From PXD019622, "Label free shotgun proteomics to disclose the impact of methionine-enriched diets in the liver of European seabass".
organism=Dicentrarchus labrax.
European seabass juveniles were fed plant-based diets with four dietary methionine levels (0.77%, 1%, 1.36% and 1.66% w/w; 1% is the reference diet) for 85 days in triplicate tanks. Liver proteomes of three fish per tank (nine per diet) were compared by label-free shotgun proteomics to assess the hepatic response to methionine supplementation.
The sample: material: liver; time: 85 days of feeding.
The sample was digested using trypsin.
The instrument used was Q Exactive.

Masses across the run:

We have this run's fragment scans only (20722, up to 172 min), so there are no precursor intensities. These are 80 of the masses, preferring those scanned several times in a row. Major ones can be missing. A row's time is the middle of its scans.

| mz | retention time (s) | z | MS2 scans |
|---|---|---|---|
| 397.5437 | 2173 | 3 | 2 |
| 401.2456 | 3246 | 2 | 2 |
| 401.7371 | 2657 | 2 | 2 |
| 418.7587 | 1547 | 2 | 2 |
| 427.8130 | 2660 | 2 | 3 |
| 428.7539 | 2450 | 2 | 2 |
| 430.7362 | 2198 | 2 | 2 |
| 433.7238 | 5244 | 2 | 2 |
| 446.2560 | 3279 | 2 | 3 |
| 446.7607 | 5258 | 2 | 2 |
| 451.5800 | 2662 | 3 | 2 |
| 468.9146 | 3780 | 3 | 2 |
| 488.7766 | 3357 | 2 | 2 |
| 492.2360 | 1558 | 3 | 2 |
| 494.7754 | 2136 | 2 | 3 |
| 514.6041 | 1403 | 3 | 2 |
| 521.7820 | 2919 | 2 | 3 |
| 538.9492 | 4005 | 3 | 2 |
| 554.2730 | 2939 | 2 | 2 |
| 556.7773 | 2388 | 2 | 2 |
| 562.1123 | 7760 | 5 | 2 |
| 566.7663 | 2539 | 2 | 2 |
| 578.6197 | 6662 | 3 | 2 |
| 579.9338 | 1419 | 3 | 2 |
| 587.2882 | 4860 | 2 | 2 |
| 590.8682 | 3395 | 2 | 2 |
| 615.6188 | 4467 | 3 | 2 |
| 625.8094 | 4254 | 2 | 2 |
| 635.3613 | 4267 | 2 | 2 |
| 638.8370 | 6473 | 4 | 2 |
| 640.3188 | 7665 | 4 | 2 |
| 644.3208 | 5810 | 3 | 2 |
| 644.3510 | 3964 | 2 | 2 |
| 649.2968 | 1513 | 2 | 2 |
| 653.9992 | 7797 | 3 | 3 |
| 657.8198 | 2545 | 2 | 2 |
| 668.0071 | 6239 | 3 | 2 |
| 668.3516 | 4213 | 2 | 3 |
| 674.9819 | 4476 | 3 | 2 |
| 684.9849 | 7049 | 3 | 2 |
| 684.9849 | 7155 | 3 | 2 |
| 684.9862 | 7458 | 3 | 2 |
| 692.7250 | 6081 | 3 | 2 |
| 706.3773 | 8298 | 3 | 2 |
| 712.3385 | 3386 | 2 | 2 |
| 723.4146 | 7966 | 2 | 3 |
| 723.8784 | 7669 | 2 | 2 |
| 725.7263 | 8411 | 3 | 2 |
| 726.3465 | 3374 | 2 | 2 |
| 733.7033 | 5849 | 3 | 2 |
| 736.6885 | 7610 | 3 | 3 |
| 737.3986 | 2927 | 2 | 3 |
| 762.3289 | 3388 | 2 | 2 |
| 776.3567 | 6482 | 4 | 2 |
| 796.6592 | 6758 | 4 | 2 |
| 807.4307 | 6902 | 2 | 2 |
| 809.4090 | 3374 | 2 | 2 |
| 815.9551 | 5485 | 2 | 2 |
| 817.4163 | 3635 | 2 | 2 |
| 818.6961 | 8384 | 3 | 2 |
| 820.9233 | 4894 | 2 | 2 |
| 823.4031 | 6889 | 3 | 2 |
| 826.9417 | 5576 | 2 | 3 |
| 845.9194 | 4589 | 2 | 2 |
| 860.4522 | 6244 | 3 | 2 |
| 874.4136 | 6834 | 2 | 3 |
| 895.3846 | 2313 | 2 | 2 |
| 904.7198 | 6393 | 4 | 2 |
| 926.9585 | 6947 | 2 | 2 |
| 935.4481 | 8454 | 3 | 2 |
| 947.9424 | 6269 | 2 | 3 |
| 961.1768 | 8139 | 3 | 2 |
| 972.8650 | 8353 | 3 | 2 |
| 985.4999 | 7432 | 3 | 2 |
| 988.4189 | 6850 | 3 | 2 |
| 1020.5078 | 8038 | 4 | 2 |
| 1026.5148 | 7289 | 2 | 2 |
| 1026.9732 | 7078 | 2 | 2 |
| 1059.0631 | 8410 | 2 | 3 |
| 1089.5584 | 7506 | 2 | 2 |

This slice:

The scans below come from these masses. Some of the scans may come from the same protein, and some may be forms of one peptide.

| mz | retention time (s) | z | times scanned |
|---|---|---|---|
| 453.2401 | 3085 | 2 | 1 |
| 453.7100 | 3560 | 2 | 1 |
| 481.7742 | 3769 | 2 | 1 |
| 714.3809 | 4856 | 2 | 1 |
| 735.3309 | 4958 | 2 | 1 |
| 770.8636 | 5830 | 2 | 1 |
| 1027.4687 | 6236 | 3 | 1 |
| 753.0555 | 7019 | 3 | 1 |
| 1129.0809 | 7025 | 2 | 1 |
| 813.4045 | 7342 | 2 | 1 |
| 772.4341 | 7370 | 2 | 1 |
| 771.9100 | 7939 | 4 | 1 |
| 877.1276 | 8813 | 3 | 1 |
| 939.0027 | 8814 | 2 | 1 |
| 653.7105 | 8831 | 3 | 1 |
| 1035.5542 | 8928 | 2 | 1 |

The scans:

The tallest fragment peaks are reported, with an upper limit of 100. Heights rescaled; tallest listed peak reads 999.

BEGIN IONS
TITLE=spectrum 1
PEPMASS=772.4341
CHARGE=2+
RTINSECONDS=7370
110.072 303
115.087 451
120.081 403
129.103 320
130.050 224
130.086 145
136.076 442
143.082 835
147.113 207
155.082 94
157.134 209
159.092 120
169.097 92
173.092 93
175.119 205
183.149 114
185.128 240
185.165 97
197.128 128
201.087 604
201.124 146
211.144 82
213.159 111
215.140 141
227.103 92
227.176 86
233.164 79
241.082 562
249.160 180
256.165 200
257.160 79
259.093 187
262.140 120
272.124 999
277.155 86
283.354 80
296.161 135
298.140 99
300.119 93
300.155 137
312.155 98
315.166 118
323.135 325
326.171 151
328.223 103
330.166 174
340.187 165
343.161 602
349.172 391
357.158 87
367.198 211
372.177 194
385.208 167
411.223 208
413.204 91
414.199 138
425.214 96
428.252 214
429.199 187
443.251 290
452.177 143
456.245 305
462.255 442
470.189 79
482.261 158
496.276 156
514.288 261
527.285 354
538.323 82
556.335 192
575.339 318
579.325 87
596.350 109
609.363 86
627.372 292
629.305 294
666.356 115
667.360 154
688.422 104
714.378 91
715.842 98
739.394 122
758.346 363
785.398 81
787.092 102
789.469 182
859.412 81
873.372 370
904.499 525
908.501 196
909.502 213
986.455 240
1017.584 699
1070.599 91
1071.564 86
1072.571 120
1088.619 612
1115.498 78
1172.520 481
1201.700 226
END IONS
Fragment ions: a2 (115.087) | y1-H2O (129.103) | y1-NH3 (130.086) | b2 (143.082) | y1 (147.113) | int. ALA (256.165) | y2 (262.140) | b3 (272.124) | int. AID (300.155) | int. IDT-H2O (312.155) | a4 (315.166) | int. TLL (328.223) | int. IDT (330.166) | b4 (343.161) | y3 (349.172) | int. AEAL (385.208) | a5 (428.252) | int. IDTL (443.251) | b5 (456.245) | y4 (462.255) | b6 (527.285) | y5 (575.339) | y6 (688.422) | y7 (789.469) | y8 (904.499) | y9 (1017.584) | y10 (1088.619) | y11 (1201.700)
Best match: AAEALAIDTLLISDK
Reliability: 0.99
Other candidates: none
Source protein: Protein pelota homolog (pelo, A0A8P4KBG5)

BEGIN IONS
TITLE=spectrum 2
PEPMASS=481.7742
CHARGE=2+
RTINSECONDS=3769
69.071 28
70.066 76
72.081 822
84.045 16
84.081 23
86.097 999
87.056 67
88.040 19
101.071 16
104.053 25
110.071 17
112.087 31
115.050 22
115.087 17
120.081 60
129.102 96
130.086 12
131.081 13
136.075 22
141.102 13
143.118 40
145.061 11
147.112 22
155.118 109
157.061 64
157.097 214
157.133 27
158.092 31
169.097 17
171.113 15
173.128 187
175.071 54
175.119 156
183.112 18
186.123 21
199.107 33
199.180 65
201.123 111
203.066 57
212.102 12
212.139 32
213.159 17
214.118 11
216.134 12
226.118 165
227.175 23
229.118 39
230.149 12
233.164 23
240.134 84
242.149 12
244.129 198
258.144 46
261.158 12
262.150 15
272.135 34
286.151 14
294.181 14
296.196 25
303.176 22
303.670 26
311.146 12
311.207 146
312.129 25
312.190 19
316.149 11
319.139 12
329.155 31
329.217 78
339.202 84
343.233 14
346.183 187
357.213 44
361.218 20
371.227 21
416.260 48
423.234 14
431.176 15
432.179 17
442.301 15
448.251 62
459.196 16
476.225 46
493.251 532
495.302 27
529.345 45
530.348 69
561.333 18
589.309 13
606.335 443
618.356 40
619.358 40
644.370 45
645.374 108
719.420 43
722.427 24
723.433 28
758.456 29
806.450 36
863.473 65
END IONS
Fragment ions: imm(V) (72.081) | imm(L/I) (86.097) | imm(N) (87.056) | imm(R-NH3) (112.087) | imm(F) (120.081) | a2 (129.102) | int. GS (145.061) | b2 (157.097) | y1-NH3 (158.092) | int. SI-CO (173.128) | y1 (175.119) | int. SI-H2O (183.112) | int. II-CO (199.180) | int. SI (201.123) | a3 (216.134) | b3-H2O (226.118) | int. II (227.175) | int. IF-CO (233.164) | int. GSI-H2O (240.134) | b3 (244.129) | int. GSI (258.144) | int. IF (261.158) | y2-NH3 (272.135) | y5++ (303.670) | int. FGN (319.139) | y3-NH3 (329.155) | a4 (329.217) | b4-H2O (339.202) | y3 (346.183) | b4 (357.213) | int. GSII (371.227) | y8-H2O++ (423.234) | y4-NH3 (476.225) | y4 (493.251) | y5-NH3 (589.309) | y5 (606.335) | y6 (719.420) | y7 (806.450) | y8 (863.473)
Best match: VGSIIFGNR
Reliability: 0.99
Other candidates: none
Source protein: Pyridoxal phosphate homeostasis protein (PROSC, A0A8P4GQX9)

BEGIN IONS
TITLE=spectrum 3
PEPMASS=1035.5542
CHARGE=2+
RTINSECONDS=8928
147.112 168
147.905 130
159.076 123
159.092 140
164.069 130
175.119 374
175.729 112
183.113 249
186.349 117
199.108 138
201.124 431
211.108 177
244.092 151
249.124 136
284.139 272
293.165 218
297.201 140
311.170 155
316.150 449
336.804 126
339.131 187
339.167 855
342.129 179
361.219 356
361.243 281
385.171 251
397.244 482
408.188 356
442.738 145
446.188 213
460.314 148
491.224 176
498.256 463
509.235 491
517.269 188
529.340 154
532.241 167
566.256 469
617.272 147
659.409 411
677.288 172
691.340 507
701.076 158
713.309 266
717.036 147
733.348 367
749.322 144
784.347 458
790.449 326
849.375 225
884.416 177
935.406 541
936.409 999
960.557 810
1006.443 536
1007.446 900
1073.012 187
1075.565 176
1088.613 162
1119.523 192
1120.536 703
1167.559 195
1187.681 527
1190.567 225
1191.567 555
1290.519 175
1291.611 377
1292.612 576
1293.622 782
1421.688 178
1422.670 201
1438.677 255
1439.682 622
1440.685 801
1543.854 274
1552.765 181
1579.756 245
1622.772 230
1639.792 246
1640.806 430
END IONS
Fragment ions: y1 (147.112) | a2 (183.113) | b2 (211.108) | a3 (311.170) | b3 (339.167) | y3 (361.243) | b4-H2O (408.188) | y4 (460.314) | b5-H2O (509.235) | b6-H2O (566.256) | y7 (659.409) | b7 (713.309) | b8 (784.347) | y8 (790.449) | y10 (960.557) | y11 (1088.613) | b12 (1167.559) | y12 (1187.681) | y16 (1543.854)
Best match: [Gln->pyro-Glu]-QVQSTGEAVVQGLMGAAVTLK
Reliability: 0.90
Other candidates: none
Source protein: Ubiquinone biosynthesis protein (coq9, A0A8C4GNW8)
Likely interfering peptide: SDIISLFTALASDEQDSVR (2+), giving y1 (175.119) | b3 (316.150) | y3 (361.219) | y6 (733.348) | y8 (935.406) | y9 (1006.443) | y10 (1119.523) | y11 (1190.567) | y12 (1291.611) | y13 (1438.677)

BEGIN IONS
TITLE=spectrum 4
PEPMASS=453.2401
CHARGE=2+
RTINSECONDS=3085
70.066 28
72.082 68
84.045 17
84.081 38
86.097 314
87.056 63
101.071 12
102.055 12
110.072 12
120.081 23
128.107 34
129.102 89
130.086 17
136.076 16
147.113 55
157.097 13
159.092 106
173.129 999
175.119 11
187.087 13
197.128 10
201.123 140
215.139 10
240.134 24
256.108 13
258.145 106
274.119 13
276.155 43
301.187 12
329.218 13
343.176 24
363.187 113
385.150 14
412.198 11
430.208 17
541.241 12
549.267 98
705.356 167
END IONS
Fragment ions: imm(V) (72.082) | imm(E-H2O) (84.045) | imm(K-NH3) (84.081) | imm(L/I) (86.097) | imm(E) (102.055) | y1-H2O (129.102) | y1-NH3 (130.086) | y1 (147.113) | int. GV (157.097) | imm(W) (159.092) | a2 (173.129) | b2 (201.123) | b3-H2O (240.134) | int. WS-H2O (256.108) | b3 (258.145) | int. WS (274.119) | y2 (276.155) | int. GVW (343.176) | y3 (363.187) | int. GVWS (430.208) | y4 (549.267) | y6 (705.356)
Best match: SLGVWSEK
Reliability: 0.99
Other candidates: none
Source protein: Solute carrier family 2 facilitated glucose transporter member 2 (GLUT-2, A8QIF7)

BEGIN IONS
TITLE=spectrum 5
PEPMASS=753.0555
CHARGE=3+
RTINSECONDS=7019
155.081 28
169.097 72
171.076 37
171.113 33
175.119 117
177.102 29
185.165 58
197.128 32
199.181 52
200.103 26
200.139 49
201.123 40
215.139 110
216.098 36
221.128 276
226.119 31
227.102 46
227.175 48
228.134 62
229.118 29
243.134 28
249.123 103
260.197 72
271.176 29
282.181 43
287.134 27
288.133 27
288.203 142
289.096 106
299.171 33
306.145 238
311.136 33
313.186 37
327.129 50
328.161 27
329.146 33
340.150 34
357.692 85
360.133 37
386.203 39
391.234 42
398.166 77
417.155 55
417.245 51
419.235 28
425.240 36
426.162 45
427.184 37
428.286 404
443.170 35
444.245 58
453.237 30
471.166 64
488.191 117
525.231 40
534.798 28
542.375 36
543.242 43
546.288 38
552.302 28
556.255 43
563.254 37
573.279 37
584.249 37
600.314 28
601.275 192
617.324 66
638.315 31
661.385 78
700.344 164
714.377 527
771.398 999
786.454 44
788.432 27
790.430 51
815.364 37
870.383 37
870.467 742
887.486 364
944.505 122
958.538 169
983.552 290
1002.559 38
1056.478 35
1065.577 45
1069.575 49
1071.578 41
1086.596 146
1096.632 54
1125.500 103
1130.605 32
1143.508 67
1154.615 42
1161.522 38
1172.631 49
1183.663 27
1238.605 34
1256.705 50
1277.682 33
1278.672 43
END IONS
Fragment ions: int. GP (155.081) | int. PA (169.097) | y1 (175.119) | int. LI-CO (199.181) | int. QA (200.103) | int. SL (201.123) | int. EI-CO (215.139) | int. GPA (226.119) | int. LI (227.175) | int. EI (243.134) | y2-NH3 (271.176) | y2 (288.203) | b3 (289.096) | int. QAI (313.186) | y6++ (357.692) | int. C[Carbamidomethyl]QA (360.133) | y7++ (386.203) | b4 (417.155) | y3 (417.245) | int. PAEE (427.184) | b5-NH3 (471.166) | b5 (488.191) | y4 (546.288) | a6 (573.279) | b6-NH3 (584.249) | b6 (601.275) | y5 (617.324) | b7 (700.344) | y6 (714.377) | y7 (771.398) | b8 (815.364) | y8 (870.467) | y9 (983.552) | b11-H2O (1056.478) | y10 (1096.632) | b12-H2O (1143.508) | b12 (1161.522) | y11 (1183.663)
Best match: AGC[Carbamidomethyl]QAIVDTGTSLIVGPAEEIR
Reliability: 0.99
Other candidates: none
Source protein: Peptidase A1 domain-containing protein (napsa, A0A8C4DUY8)
Likely interfering peptide: TFGLQATNMLPALK (2+), giving b2 (249.123) | y2 (260.197) | b3 (306.145) | y4 (428.286) | y7 (786.454) | y9 (958.538) | y10 (1086.596) | y12 (1256.705)

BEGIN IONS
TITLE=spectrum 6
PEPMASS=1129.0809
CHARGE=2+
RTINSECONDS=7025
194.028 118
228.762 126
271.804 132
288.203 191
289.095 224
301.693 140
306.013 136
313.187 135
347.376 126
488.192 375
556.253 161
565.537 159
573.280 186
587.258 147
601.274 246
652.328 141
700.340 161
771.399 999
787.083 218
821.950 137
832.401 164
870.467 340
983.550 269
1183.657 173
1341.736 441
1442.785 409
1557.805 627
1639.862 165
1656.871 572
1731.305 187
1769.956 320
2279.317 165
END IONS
The same neutral mass as scan 5, in a different charge state and at about the same time. Recurring here: that scan's b5, b6, b7, y2, y7, y8, y9 and y11.
Fragment ions: y2 (288.203) | b3 (289.095) | int. QAI (313.187) | b5 (488.192) | a6 (573.280) | b6 (601.274) | b7 (700.340) | y7 (771.399) | y8 (870.467) | y9 (983.550) | y11 (1183.657) | y13 (1341.736) | y14 (1442.785) | y15 (1557.805) | y16-NH3 (1639.862) | y16 (1656.871) | y17 (1769.956)
Best match: AGC[Carbamidomethyl]QAIVDTGTSLIVGPAEEIR
Reliability: 0.99
Other candidates: none
Source protein: Peptidase A1 domain-containing protein (napsa, A0A8C4DUY8)

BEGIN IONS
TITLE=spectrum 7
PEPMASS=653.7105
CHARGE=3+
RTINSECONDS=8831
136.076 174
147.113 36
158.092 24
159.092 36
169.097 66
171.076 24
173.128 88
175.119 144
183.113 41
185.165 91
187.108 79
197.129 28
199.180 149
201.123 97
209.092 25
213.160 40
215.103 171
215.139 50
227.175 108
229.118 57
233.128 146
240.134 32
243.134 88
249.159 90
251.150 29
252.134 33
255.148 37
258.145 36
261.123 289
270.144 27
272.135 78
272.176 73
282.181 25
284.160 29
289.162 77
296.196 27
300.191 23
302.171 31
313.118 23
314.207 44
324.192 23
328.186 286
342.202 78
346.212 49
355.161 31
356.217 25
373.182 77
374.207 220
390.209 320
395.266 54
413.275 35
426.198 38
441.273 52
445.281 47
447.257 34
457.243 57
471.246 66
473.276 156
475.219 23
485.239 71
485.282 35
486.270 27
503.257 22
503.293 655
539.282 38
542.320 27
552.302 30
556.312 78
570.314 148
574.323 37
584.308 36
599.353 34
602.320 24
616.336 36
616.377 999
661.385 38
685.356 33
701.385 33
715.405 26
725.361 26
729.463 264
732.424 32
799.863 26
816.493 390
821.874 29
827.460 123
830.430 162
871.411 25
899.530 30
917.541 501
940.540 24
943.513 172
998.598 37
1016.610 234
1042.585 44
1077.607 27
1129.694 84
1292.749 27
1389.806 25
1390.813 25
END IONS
Fragment ions: imm(Y) (136.076) | y1-NH3 (158.092) | int. VT-CO (173.128) | y1 (175.119) | int. VT-H2O (183.113) | int. IV-CO (185.165) | a2 (187.108) | int. IT-H2O (197.129) | int. LL-CO (199.180) | int. VT (201.123) | int. IV (213.160) | b2 (215.103) | int. IT (215.139) | int. LL (227.175) | int. DL (229.118) | int. PY-CO (233.128) | int. LE (243.134) | int. PY (261.123) | y2-NH3 (272.135) | int. TSI-H2O (284.160) | y2 (289.162) | int. IVT-H2O (296.196) | a3 (300.191) | int. TSI (302.171) | int. IVT (314.207) | b3 (328.186) | int. DLL (342.202) | int. LLE (356.217) | y3-NH3 (373.182) | int. PYI (374.207) | y3 (390.209) | a4 (413.275) | b4 (441.273) | int. DLLE (471.246) | int. PYIV (473.276) | y4-H2O (485.282) | y4-NH3 (486.270) | y4 (503.293) | a5 (542.320) | b5-H2O (552.302) | b5 (570.314) | int. PYIVT (574.323) | y5-NH3 (599.353) | y5 (616.377) | y6 (729.463) | y7 (816.493) | b7 (830.430) | y8-H2O (899.530) | y8 (917.541) | b8 (943.513) | y9-H2O (998.598) | y9 (1016.610) | b9 (1042.585) | y10 (1129.694) | y11 (1292.749) | y12 (1389.806) | y12 isotope (1390.813)
Best match: VDLLEPYIVTSIIITNR
Reliability: 0.99
Other candidates: none
Source protein: Fucose binding lectin (B5AXH0)
Likely interfering peptide: WLPAGEALLQMITIHLPSPVTAQK (4+), giving y1 (147.113) | y4 (447.257) | b7 (725.361) | y8 (827.460) | y9 (940.540) | y10 (1077.607)

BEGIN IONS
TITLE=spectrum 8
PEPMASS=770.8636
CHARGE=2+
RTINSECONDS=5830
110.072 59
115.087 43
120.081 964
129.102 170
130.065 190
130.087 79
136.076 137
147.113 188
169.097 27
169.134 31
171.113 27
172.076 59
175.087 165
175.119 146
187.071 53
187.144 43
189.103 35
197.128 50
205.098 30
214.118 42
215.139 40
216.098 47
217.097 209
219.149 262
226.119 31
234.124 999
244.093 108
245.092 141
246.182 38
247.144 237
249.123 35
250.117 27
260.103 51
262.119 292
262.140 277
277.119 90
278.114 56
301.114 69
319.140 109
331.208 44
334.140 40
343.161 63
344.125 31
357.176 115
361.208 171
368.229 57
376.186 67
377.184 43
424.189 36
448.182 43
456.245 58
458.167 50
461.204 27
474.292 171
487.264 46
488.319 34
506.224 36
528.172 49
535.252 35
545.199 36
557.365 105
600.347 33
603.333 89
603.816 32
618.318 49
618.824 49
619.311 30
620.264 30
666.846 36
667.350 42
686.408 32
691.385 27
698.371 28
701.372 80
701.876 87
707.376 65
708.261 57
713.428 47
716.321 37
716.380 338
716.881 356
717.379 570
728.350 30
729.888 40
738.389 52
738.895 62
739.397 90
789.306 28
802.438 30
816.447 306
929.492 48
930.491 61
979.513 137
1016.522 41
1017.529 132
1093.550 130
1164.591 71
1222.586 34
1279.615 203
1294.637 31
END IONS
Fragment ions: imm(F) (120.081) | y1-H2O (129.102) | y1-NH3 (130.087) | imm(Y) (136.076) | y1 (147.113) | int. GE (187.071) | int. FG (205.098) | int. VN (214.118) | int. EN-CO (216.098) | a2 (234.124) | int. EN (244.093) | b2-NH3 (245.092) | int. NY-CO (250.117) | b2 (262.119) | y2 (262.140) | int. NY (278.114) | int. GEN (301.114) | b3 (319.140) | int. FGE (334.140) | int. VNE (343.161) | int. NEL (357.176) | y3 (361.208) | int. NYV (377.184) | b4 (448.182) | int. VNEL (456.245) | y4 (474.292) | int. ENYV (506.224) | b5-NH3 (545.199) | y5 (603.333) | b6-NH3 (708.261) | y6 (717.379) | y7 (816.447) | y8 (979.513) | y9 (1093.550) | y10 (1222.586)
Best match: NFGENYVNELVDK
Reliability: 0.90
Other candidates: none
Source protein: Pyridoxal phosphate homeostasis protein (PROSC, A0A8P4GQX9)

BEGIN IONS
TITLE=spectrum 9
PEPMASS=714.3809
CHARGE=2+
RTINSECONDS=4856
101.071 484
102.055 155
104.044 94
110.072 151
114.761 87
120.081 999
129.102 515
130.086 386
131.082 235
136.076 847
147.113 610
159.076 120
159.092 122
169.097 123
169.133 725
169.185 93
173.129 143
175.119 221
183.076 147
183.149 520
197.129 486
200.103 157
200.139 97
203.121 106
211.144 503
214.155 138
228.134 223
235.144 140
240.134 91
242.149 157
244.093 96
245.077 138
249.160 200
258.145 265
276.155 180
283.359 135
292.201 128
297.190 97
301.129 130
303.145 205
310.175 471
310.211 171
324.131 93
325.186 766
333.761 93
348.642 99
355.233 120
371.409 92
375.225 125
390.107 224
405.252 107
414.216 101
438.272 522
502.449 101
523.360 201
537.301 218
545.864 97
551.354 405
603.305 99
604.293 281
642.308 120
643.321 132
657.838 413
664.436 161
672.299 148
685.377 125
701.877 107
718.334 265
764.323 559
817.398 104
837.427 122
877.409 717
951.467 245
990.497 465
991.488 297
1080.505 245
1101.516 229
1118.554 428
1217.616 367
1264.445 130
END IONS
Fragment ions: imm(Q) (101.071) | imm(E) (102.055) | y1-H2O (129.102) | y1-NH3 (130.086) | y1 (147.113) | a2 (183.149) | b2 (211.144) | y2-H2O (258.145) | y2 (276.155) | b3-H2O (292.201) | b3 (310.211) | int. PVQ (325.186) | int. QLL (355.233) | y3 (375.225) | int. C[Carbamidomethyl]GGD (390.107) | b4 (438.272) | a5 (523.360) | b5 (551.354) | y6 (604.293) | y12++ (657.838) | b6 (664.436) | y7 (764.323) | y8 (877.409) | y9 (990.497) | y10-NH3 (1101.516) | y10 (1118.554) | y11 (1217.616)
Best match: IPVQLLC[Carbamidomethyl]GGDVEK
Reliability: 0.99
Other candidates: none
Source protein: Copine-3 (LOC127369596, A0A8C4H6K2)

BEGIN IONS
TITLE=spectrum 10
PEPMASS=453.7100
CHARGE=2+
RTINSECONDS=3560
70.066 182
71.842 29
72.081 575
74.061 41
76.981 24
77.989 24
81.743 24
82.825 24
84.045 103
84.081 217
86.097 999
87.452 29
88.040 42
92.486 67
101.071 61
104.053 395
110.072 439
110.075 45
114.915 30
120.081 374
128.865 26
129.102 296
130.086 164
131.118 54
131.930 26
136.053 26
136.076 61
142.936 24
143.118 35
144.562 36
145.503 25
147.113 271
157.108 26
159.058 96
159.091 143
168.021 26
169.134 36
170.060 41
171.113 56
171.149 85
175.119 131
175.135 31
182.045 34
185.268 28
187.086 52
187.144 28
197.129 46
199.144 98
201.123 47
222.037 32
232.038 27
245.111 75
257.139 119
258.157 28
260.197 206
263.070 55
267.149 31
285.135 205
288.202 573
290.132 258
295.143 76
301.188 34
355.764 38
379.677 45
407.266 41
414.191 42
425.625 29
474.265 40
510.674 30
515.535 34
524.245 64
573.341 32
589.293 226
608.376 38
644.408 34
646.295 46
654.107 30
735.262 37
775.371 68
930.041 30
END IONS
Fragment ions: imm(L/I) (86.097) | imm(D) (88.040) | imm(M) (104.053) | y1-H2O (157.108) | imm(W) (159.091) | y1 (175.119) | y2 (288.202) | a2 (290.132) | y6-NH3++ (379.677) | y4 (474.265) | y5 (589.293) | y6 (775.371)
Best match: MWDADIR
Reliability: 0.98
Other candidates: none
Source protein: Argininosuccinate lyase (ASL, A0A162BR53)

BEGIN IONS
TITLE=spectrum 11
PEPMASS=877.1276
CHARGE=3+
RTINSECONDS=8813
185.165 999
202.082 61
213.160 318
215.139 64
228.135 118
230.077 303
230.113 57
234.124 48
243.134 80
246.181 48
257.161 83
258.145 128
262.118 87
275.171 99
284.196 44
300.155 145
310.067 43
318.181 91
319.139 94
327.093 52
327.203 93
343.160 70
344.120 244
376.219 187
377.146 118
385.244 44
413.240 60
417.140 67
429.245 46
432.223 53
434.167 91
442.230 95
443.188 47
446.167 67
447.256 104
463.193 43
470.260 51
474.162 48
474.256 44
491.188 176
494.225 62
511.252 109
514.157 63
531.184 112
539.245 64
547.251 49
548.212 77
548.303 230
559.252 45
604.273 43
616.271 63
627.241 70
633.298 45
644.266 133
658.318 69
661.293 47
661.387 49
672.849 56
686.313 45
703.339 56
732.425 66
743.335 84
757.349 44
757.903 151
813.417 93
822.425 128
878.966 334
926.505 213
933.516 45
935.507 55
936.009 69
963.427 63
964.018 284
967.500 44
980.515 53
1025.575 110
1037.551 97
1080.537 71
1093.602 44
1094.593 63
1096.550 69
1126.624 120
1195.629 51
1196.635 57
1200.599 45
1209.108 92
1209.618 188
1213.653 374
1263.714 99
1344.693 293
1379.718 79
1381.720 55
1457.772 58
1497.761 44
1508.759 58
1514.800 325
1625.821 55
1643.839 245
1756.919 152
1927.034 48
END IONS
Fragment ions: none
Best match: no confident match

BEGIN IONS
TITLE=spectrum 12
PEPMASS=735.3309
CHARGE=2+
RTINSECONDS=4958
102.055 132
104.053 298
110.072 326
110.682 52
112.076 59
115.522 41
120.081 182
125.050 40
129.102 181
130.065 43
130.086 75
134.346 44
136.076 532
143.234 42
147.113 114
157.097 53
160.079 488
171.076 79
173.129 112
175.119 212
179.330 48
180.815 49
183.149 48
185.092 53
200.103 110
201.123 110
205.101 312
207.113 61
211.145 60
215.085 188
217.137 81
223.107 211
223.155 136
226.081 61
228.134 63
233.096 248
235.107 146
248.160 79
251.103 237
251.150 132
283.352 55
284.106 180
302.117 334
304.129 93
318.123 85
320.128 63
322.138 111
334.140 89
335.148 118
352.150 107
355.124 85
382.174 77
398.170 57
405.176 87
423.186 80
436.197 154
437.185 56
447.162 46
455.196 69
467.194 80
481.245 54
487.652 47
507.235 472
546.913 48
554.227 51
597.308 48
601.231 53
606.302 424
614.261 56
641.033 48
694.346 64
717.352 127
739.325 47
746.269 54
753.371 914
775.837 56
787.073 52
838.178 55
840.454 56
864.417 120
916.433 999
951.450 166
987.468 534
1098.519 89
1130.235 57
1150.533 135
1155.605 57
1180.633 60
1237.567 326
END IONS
Fragment ions: imm(M) (104.053) | imm(F) (120.081) | imm(Y) (136.076) | y1 (175.119) | a2 (205.101) | int. YA-CO (207.113) | b2-H2O (215.085) | int. SY-CO (223.107) | b2 (233.096) | int. YA (235.107) | int. SY (251.103) | b3-H2O (302.117) | int. SYA-H2O (304.129) | y2-NH3 (318.123) | b3 (320.128) | int. SYA (322.138) | int. TSY-H2O (334.140) | y2 (335.148) | int. TSY (352.150) | int. AYF (382.174) | int. YAY (398.170) | int. TSYA (423.186) | y3 (436.197) | int. AYFV (481.245) | y4 (507.235) | b5 (554.227) | y5 (606.302) | y6 (753.371) | y7 (916.433) | y8 (987.468) | y9 (1150.533) | y10 (1237.567)
Best match: MTSYAYFVATC[Carbamidomethyl]R
Reliability: 0.99
Other candidates: none
Source protein: High mobility group protein B2 (A0A8P4G850)

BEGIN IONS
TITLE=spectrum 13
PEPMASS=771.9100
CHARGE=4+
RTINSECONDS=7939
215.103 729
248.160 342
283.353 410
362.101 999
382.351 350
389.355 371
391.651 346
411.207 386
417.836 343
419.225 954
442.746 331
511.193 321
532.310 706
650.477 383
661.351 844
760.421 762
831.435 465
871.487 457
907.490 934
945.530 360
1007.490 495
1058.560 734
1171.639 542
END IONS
Fragment ions: b2 (215.103) | y2 (248.160) | y4 (419.225) | y5 (532.310) | y6 (661.351) | y7 (760.421) | y8 (907.490)
Best match: DVLGATVSDKVPLPEHGVYTVFVELGNTK
Reliability: 0.90
Other candidates: none
Source protein: Methylmalonyl-CoA epimerase, mitochondrial (mcee, A0A8P4GB50)

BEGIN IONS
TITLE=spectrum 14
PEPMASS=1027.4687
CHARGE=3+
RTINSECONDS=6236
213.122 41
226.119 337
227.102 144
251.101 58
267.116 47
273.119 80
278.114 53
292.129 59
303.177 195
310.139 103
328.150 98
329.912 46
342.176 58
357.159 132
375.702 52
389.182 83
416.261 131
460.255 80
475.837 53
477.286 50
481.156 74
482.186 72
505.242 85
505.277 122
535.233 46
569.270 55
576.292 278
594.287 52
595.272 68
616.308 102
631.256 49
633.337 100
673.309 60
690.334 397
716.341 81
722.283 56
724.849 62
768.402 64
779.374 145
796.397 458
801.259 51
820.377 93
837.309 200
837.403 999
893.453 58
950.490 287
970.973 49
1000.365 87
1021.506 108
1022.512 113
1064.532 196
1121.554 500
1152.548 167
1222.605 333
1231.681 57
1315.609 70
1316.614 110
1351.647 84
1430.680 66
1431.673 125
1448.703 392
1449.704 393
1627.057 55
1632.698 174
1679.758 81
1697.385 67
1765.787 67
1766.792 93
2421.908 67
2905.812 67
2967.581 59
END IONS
Fragment ions: int. PQ (226.119) | int. PE (227.102) | int. YS (251.101) | int. TGN (273.119) | int. YN (278.114) | int. QY (292.129) | y2 (303.177) | int. PET-H2O (310.139) | int. PET (328.150) | int. NVQ (342.176) | int. PQM (357.159) | b3-NH3 (389.182) | y3 (416.261) | a4 (477.286) | int. YSDD (481.156) | int. YNVQ (505.242) | b4 (505.277) | int. IFNC[Carbamidomethyl] (535.233) | y4 (576.292) | b5-NH3 (616.308) | b5 (633.337) | y5-NH3 (673.309) | y5 (690.334) | y12-NH3++ (716.341) | int. PQMYSD (722.283) | y12++ (724.849) | a6 (768.402) | b6-NH3 (779.374) | b6 (796.397) | y6-NH3 (820.377) | y6 (837.403) | b7 (893.453) | y7 (950.490) | b8 (1021.506) | b8 isotope (1022.512) | y8 (1064.532) | y9 (1121.554) | b9 (1152.548) | y10 (1222.605) | b10 (1315.609) | b10 isotope (1316.614) | y11 (1351.647) | y12-H2O (1430.680) | y12-NH3 (1431.673) | y12 (1448.703) | y12 isotope (1449.704) | b13 (1632.698) | y15 (1765.787) | y15 isotope (1766.792)
Best match: KYNVQYPQMYSDDPETGNIFNC[Carbamidomethyl]IQR
Reliability: 0.99
Other candidates: none
Source protein: Glutathione S-transferase 3, mitochondrial (mgst3a, A0A8C4FA87)

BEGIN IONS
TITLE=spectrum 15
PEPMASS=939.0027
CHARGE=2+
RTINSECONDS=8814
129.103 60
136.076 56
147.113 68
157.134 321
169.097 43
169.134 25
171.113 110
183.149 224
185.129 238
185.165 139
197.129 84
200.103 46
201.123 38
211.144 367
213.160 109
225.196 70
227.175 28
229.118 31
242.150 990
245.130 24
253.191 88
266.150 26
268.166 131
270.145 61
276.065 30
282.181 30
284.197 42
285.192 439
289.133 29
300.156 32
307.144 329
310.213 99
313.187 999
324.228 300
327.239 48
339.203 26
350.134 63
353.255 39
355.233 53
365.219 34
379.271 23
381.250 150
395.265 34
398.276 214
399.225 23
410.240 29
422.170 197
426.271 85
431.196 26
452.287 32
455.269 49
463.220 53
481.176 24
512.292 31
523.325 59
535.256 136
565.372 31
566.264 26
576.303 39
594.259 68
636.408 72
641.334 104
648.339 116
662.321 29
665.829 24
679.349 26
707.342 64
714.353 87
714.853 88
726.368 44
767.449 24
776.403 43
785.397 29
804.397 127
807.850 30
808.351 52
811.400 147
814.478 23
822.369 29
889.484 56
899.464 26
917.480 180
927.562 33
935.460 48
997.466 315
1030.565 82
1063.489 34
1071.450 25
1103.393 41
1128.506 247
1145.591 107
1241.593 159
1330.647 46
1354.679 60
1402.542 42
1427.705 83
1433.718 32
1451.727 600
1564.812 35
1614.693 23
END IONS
Fragment ions: y1-H2O (129.103) | imm(Y) (136.076) | y1 (147.113) | a2 (157.134) | int. IG (171.113) | int. LP-CO (183.149) | b2 (185.129) | int. ID-CO (201.123) | int. LP (211.144) | int. LL (227.175) | int. ID (229.118) | b3 (242.150) | int. LM (245.130) | int. DC[Carbamidomethyl] (276.065) | int. ALP (282.181) | a4 (285.192) | y2-H2O (289.133) | y2 (307.144) | b4 (313.187) | int. LPL (324.228) | int. GALP (339.203) | int. GEY (350.134) | int. IGAL (355.233) | int. ALPL (395.265) | a5 (398.276) | y3 (422.170) | b5 (426.271) | int. LMGE (431.196) | int. PLLM (455.269) | int. GEYL (463.220) | int. MGEY (481.176) | int. PLLMG (512.292) | b6 (523.325) | y4 (535.256) | b7 (636.408) | int. PLLMGE (641.334) | y5 (648.339) | y12++ (726.368) | y6 (811.400) | y8 (997.466) | y9 (1128.506) | y10 (1241.593) | y11 (1354.679) | y12-H2O (1433.718) | y12 (1451.727) | y13 (1564.812)
Best match: AIGALPLLMGEYLIDC[Carbamidomethyl]K
Reliability: 0.99
Other candidates: none
Source protein: Peptidase A1 domain-containing protein (napsa, A0A8C4DUY8)

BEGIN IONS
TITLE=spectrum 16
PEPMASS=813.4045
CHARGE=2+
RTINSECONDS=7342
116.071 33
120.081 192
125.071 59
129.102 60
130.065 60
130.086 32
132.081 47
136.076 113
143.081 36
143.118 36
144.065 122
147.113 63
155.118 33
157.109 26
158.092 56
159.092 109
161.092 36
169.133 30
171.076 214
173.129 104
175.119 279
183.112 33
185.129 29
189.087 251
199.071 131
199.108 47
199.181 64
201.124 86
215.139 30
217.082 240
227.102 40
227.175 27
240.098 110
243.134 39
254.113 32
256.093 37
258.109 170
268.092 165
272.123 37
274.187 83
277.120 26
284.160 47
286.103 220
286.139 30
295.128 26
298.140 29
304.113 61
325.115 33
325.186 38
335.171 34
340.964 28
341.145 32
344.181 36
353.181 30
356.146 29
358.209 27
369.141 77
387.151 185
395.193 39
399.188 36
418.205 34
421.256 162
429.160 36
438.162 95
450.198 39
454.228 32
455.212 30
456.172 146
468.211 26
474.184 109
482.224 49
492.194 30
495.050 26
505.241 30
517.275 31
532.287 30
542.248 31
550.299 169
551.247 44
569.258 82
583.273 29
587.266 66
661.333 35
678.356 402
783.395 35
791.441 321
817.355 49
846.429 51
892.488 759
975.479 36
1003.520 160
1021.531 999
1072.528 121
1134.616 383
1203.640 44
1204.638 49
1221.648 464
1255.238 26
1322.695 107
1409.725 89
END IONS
Fragment ions: imm(F) (120.081) | y1-H2O (157.109) | y1-NH3 (158.092) | int. SL-CO (173.129) | y1 (175.119) | int. SL-H2O (183.112) | a2 (189.087) | b2-H2O (199.071) | int. SL (201.124) | int. TI (215.139) | b2 (217.082) | int. QE-H2O (240.098) | int. LE (243.134) | int. QE (258.109) | y2 (274.187) | int. EF (277.120) | b3-H2O (286.103) | b3 (304.113) | int. LET (344.181) | b4-H2O (387.151) | y3 (421.256) | b5-H2O (474.184) | b5 (492.194) | y4-H2O (532.287) | y4 (550.299) | b6-H2O (587.266) | y5-NH3 (661.333) | y5 (678.356) | y6 (791.441) | b8-H2O (817.355) | y7 (892.488) | y8-H2O (1003.520) | y8 (1021.531) | y9 (1134.616) | y10-H2O (1203.640) | y10-H2O isotope (1204.638) | y10 (1221.648) | y11 (1322.695) | y12 (1409.725)
Best match: DTSTSLETIQEFVR
Reliability: 0.99
Other candidates: none
Source protein: N-acylneuraminate cytidylyltransferase (A0A8C4HC24)

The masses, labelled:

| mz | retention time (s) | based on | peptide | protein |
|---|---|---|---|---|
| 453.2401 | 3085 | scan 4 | SLGVWSEK | GLUT-2 |
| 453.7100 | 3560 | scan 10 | MWDADIR | ASL |
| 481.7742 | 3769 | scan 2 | VGSIIFGNR | PROSC |
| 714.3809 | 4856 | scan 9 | IPVQLLC[Carbamidomethyl]GGDVEK | Copine-3 (A0A8C4H6K2) |
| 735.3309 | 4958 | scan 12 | MTSYAYFVATC[Carbamidomethyl]R | High mobility group protein B2 (A0A8P4G850) |
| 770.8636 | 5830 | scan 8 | NFGENYVNELVDK | PROSC |
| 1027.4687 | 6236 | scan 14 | KYNVQYPQMYSDDPETGNIFNC[Carbamidomethyl]IQR | mgst3a |
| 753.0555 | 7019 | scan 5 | AGC[Carbamidomethyl]QAIVDTGTSLIVGPAEEIR | napsa |
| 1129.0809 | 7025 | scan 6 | AGC[Carbamidomethyl]QAIVDTGTSLIVGPAEEIR | napsa |
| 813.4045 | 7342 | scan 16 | DTSTSLETIQEFVR | N-acylneuraminate cytidylyltransferase (A0A8C4HC24) |
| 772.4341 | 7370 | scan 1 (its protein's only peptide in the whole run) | AAEALAIDTLLISDK | pelo (rests on one peptide) |
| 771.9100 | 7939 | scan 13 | DVLGATVSDKVPLPEHGVYTVFVELGNTK | mcee |
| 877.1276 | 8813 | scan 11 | no label | - |
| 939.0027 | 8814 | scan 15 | AIGALPLLMGEYLIDC[Carbamidomethyl]K | napsa |
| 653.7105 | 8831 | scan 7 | VDLLEPYIVTSIIITNR | Fucose binding lectin (B5AXH0) |
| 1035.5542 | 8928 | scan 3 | [Gln->pyro-Glu]-QVQSTGEAVVQGLMGAAVTLK | coq9 |

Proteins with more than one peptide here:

- Scans 2 and 8: 2 peptides of Pyridoxal phosphate homeostasis protein (PROSC, A0A8P4GQX9). These scans cover residues 61-73 and 241-249 of its 294 residues.
- Scans 5, 6 and 15: 2 peptides of Peptidase A1 domain-containing protein (napsa, A0A8C4DUY8). These scans cover residues 275-296 and 301-317 of its 397 residues.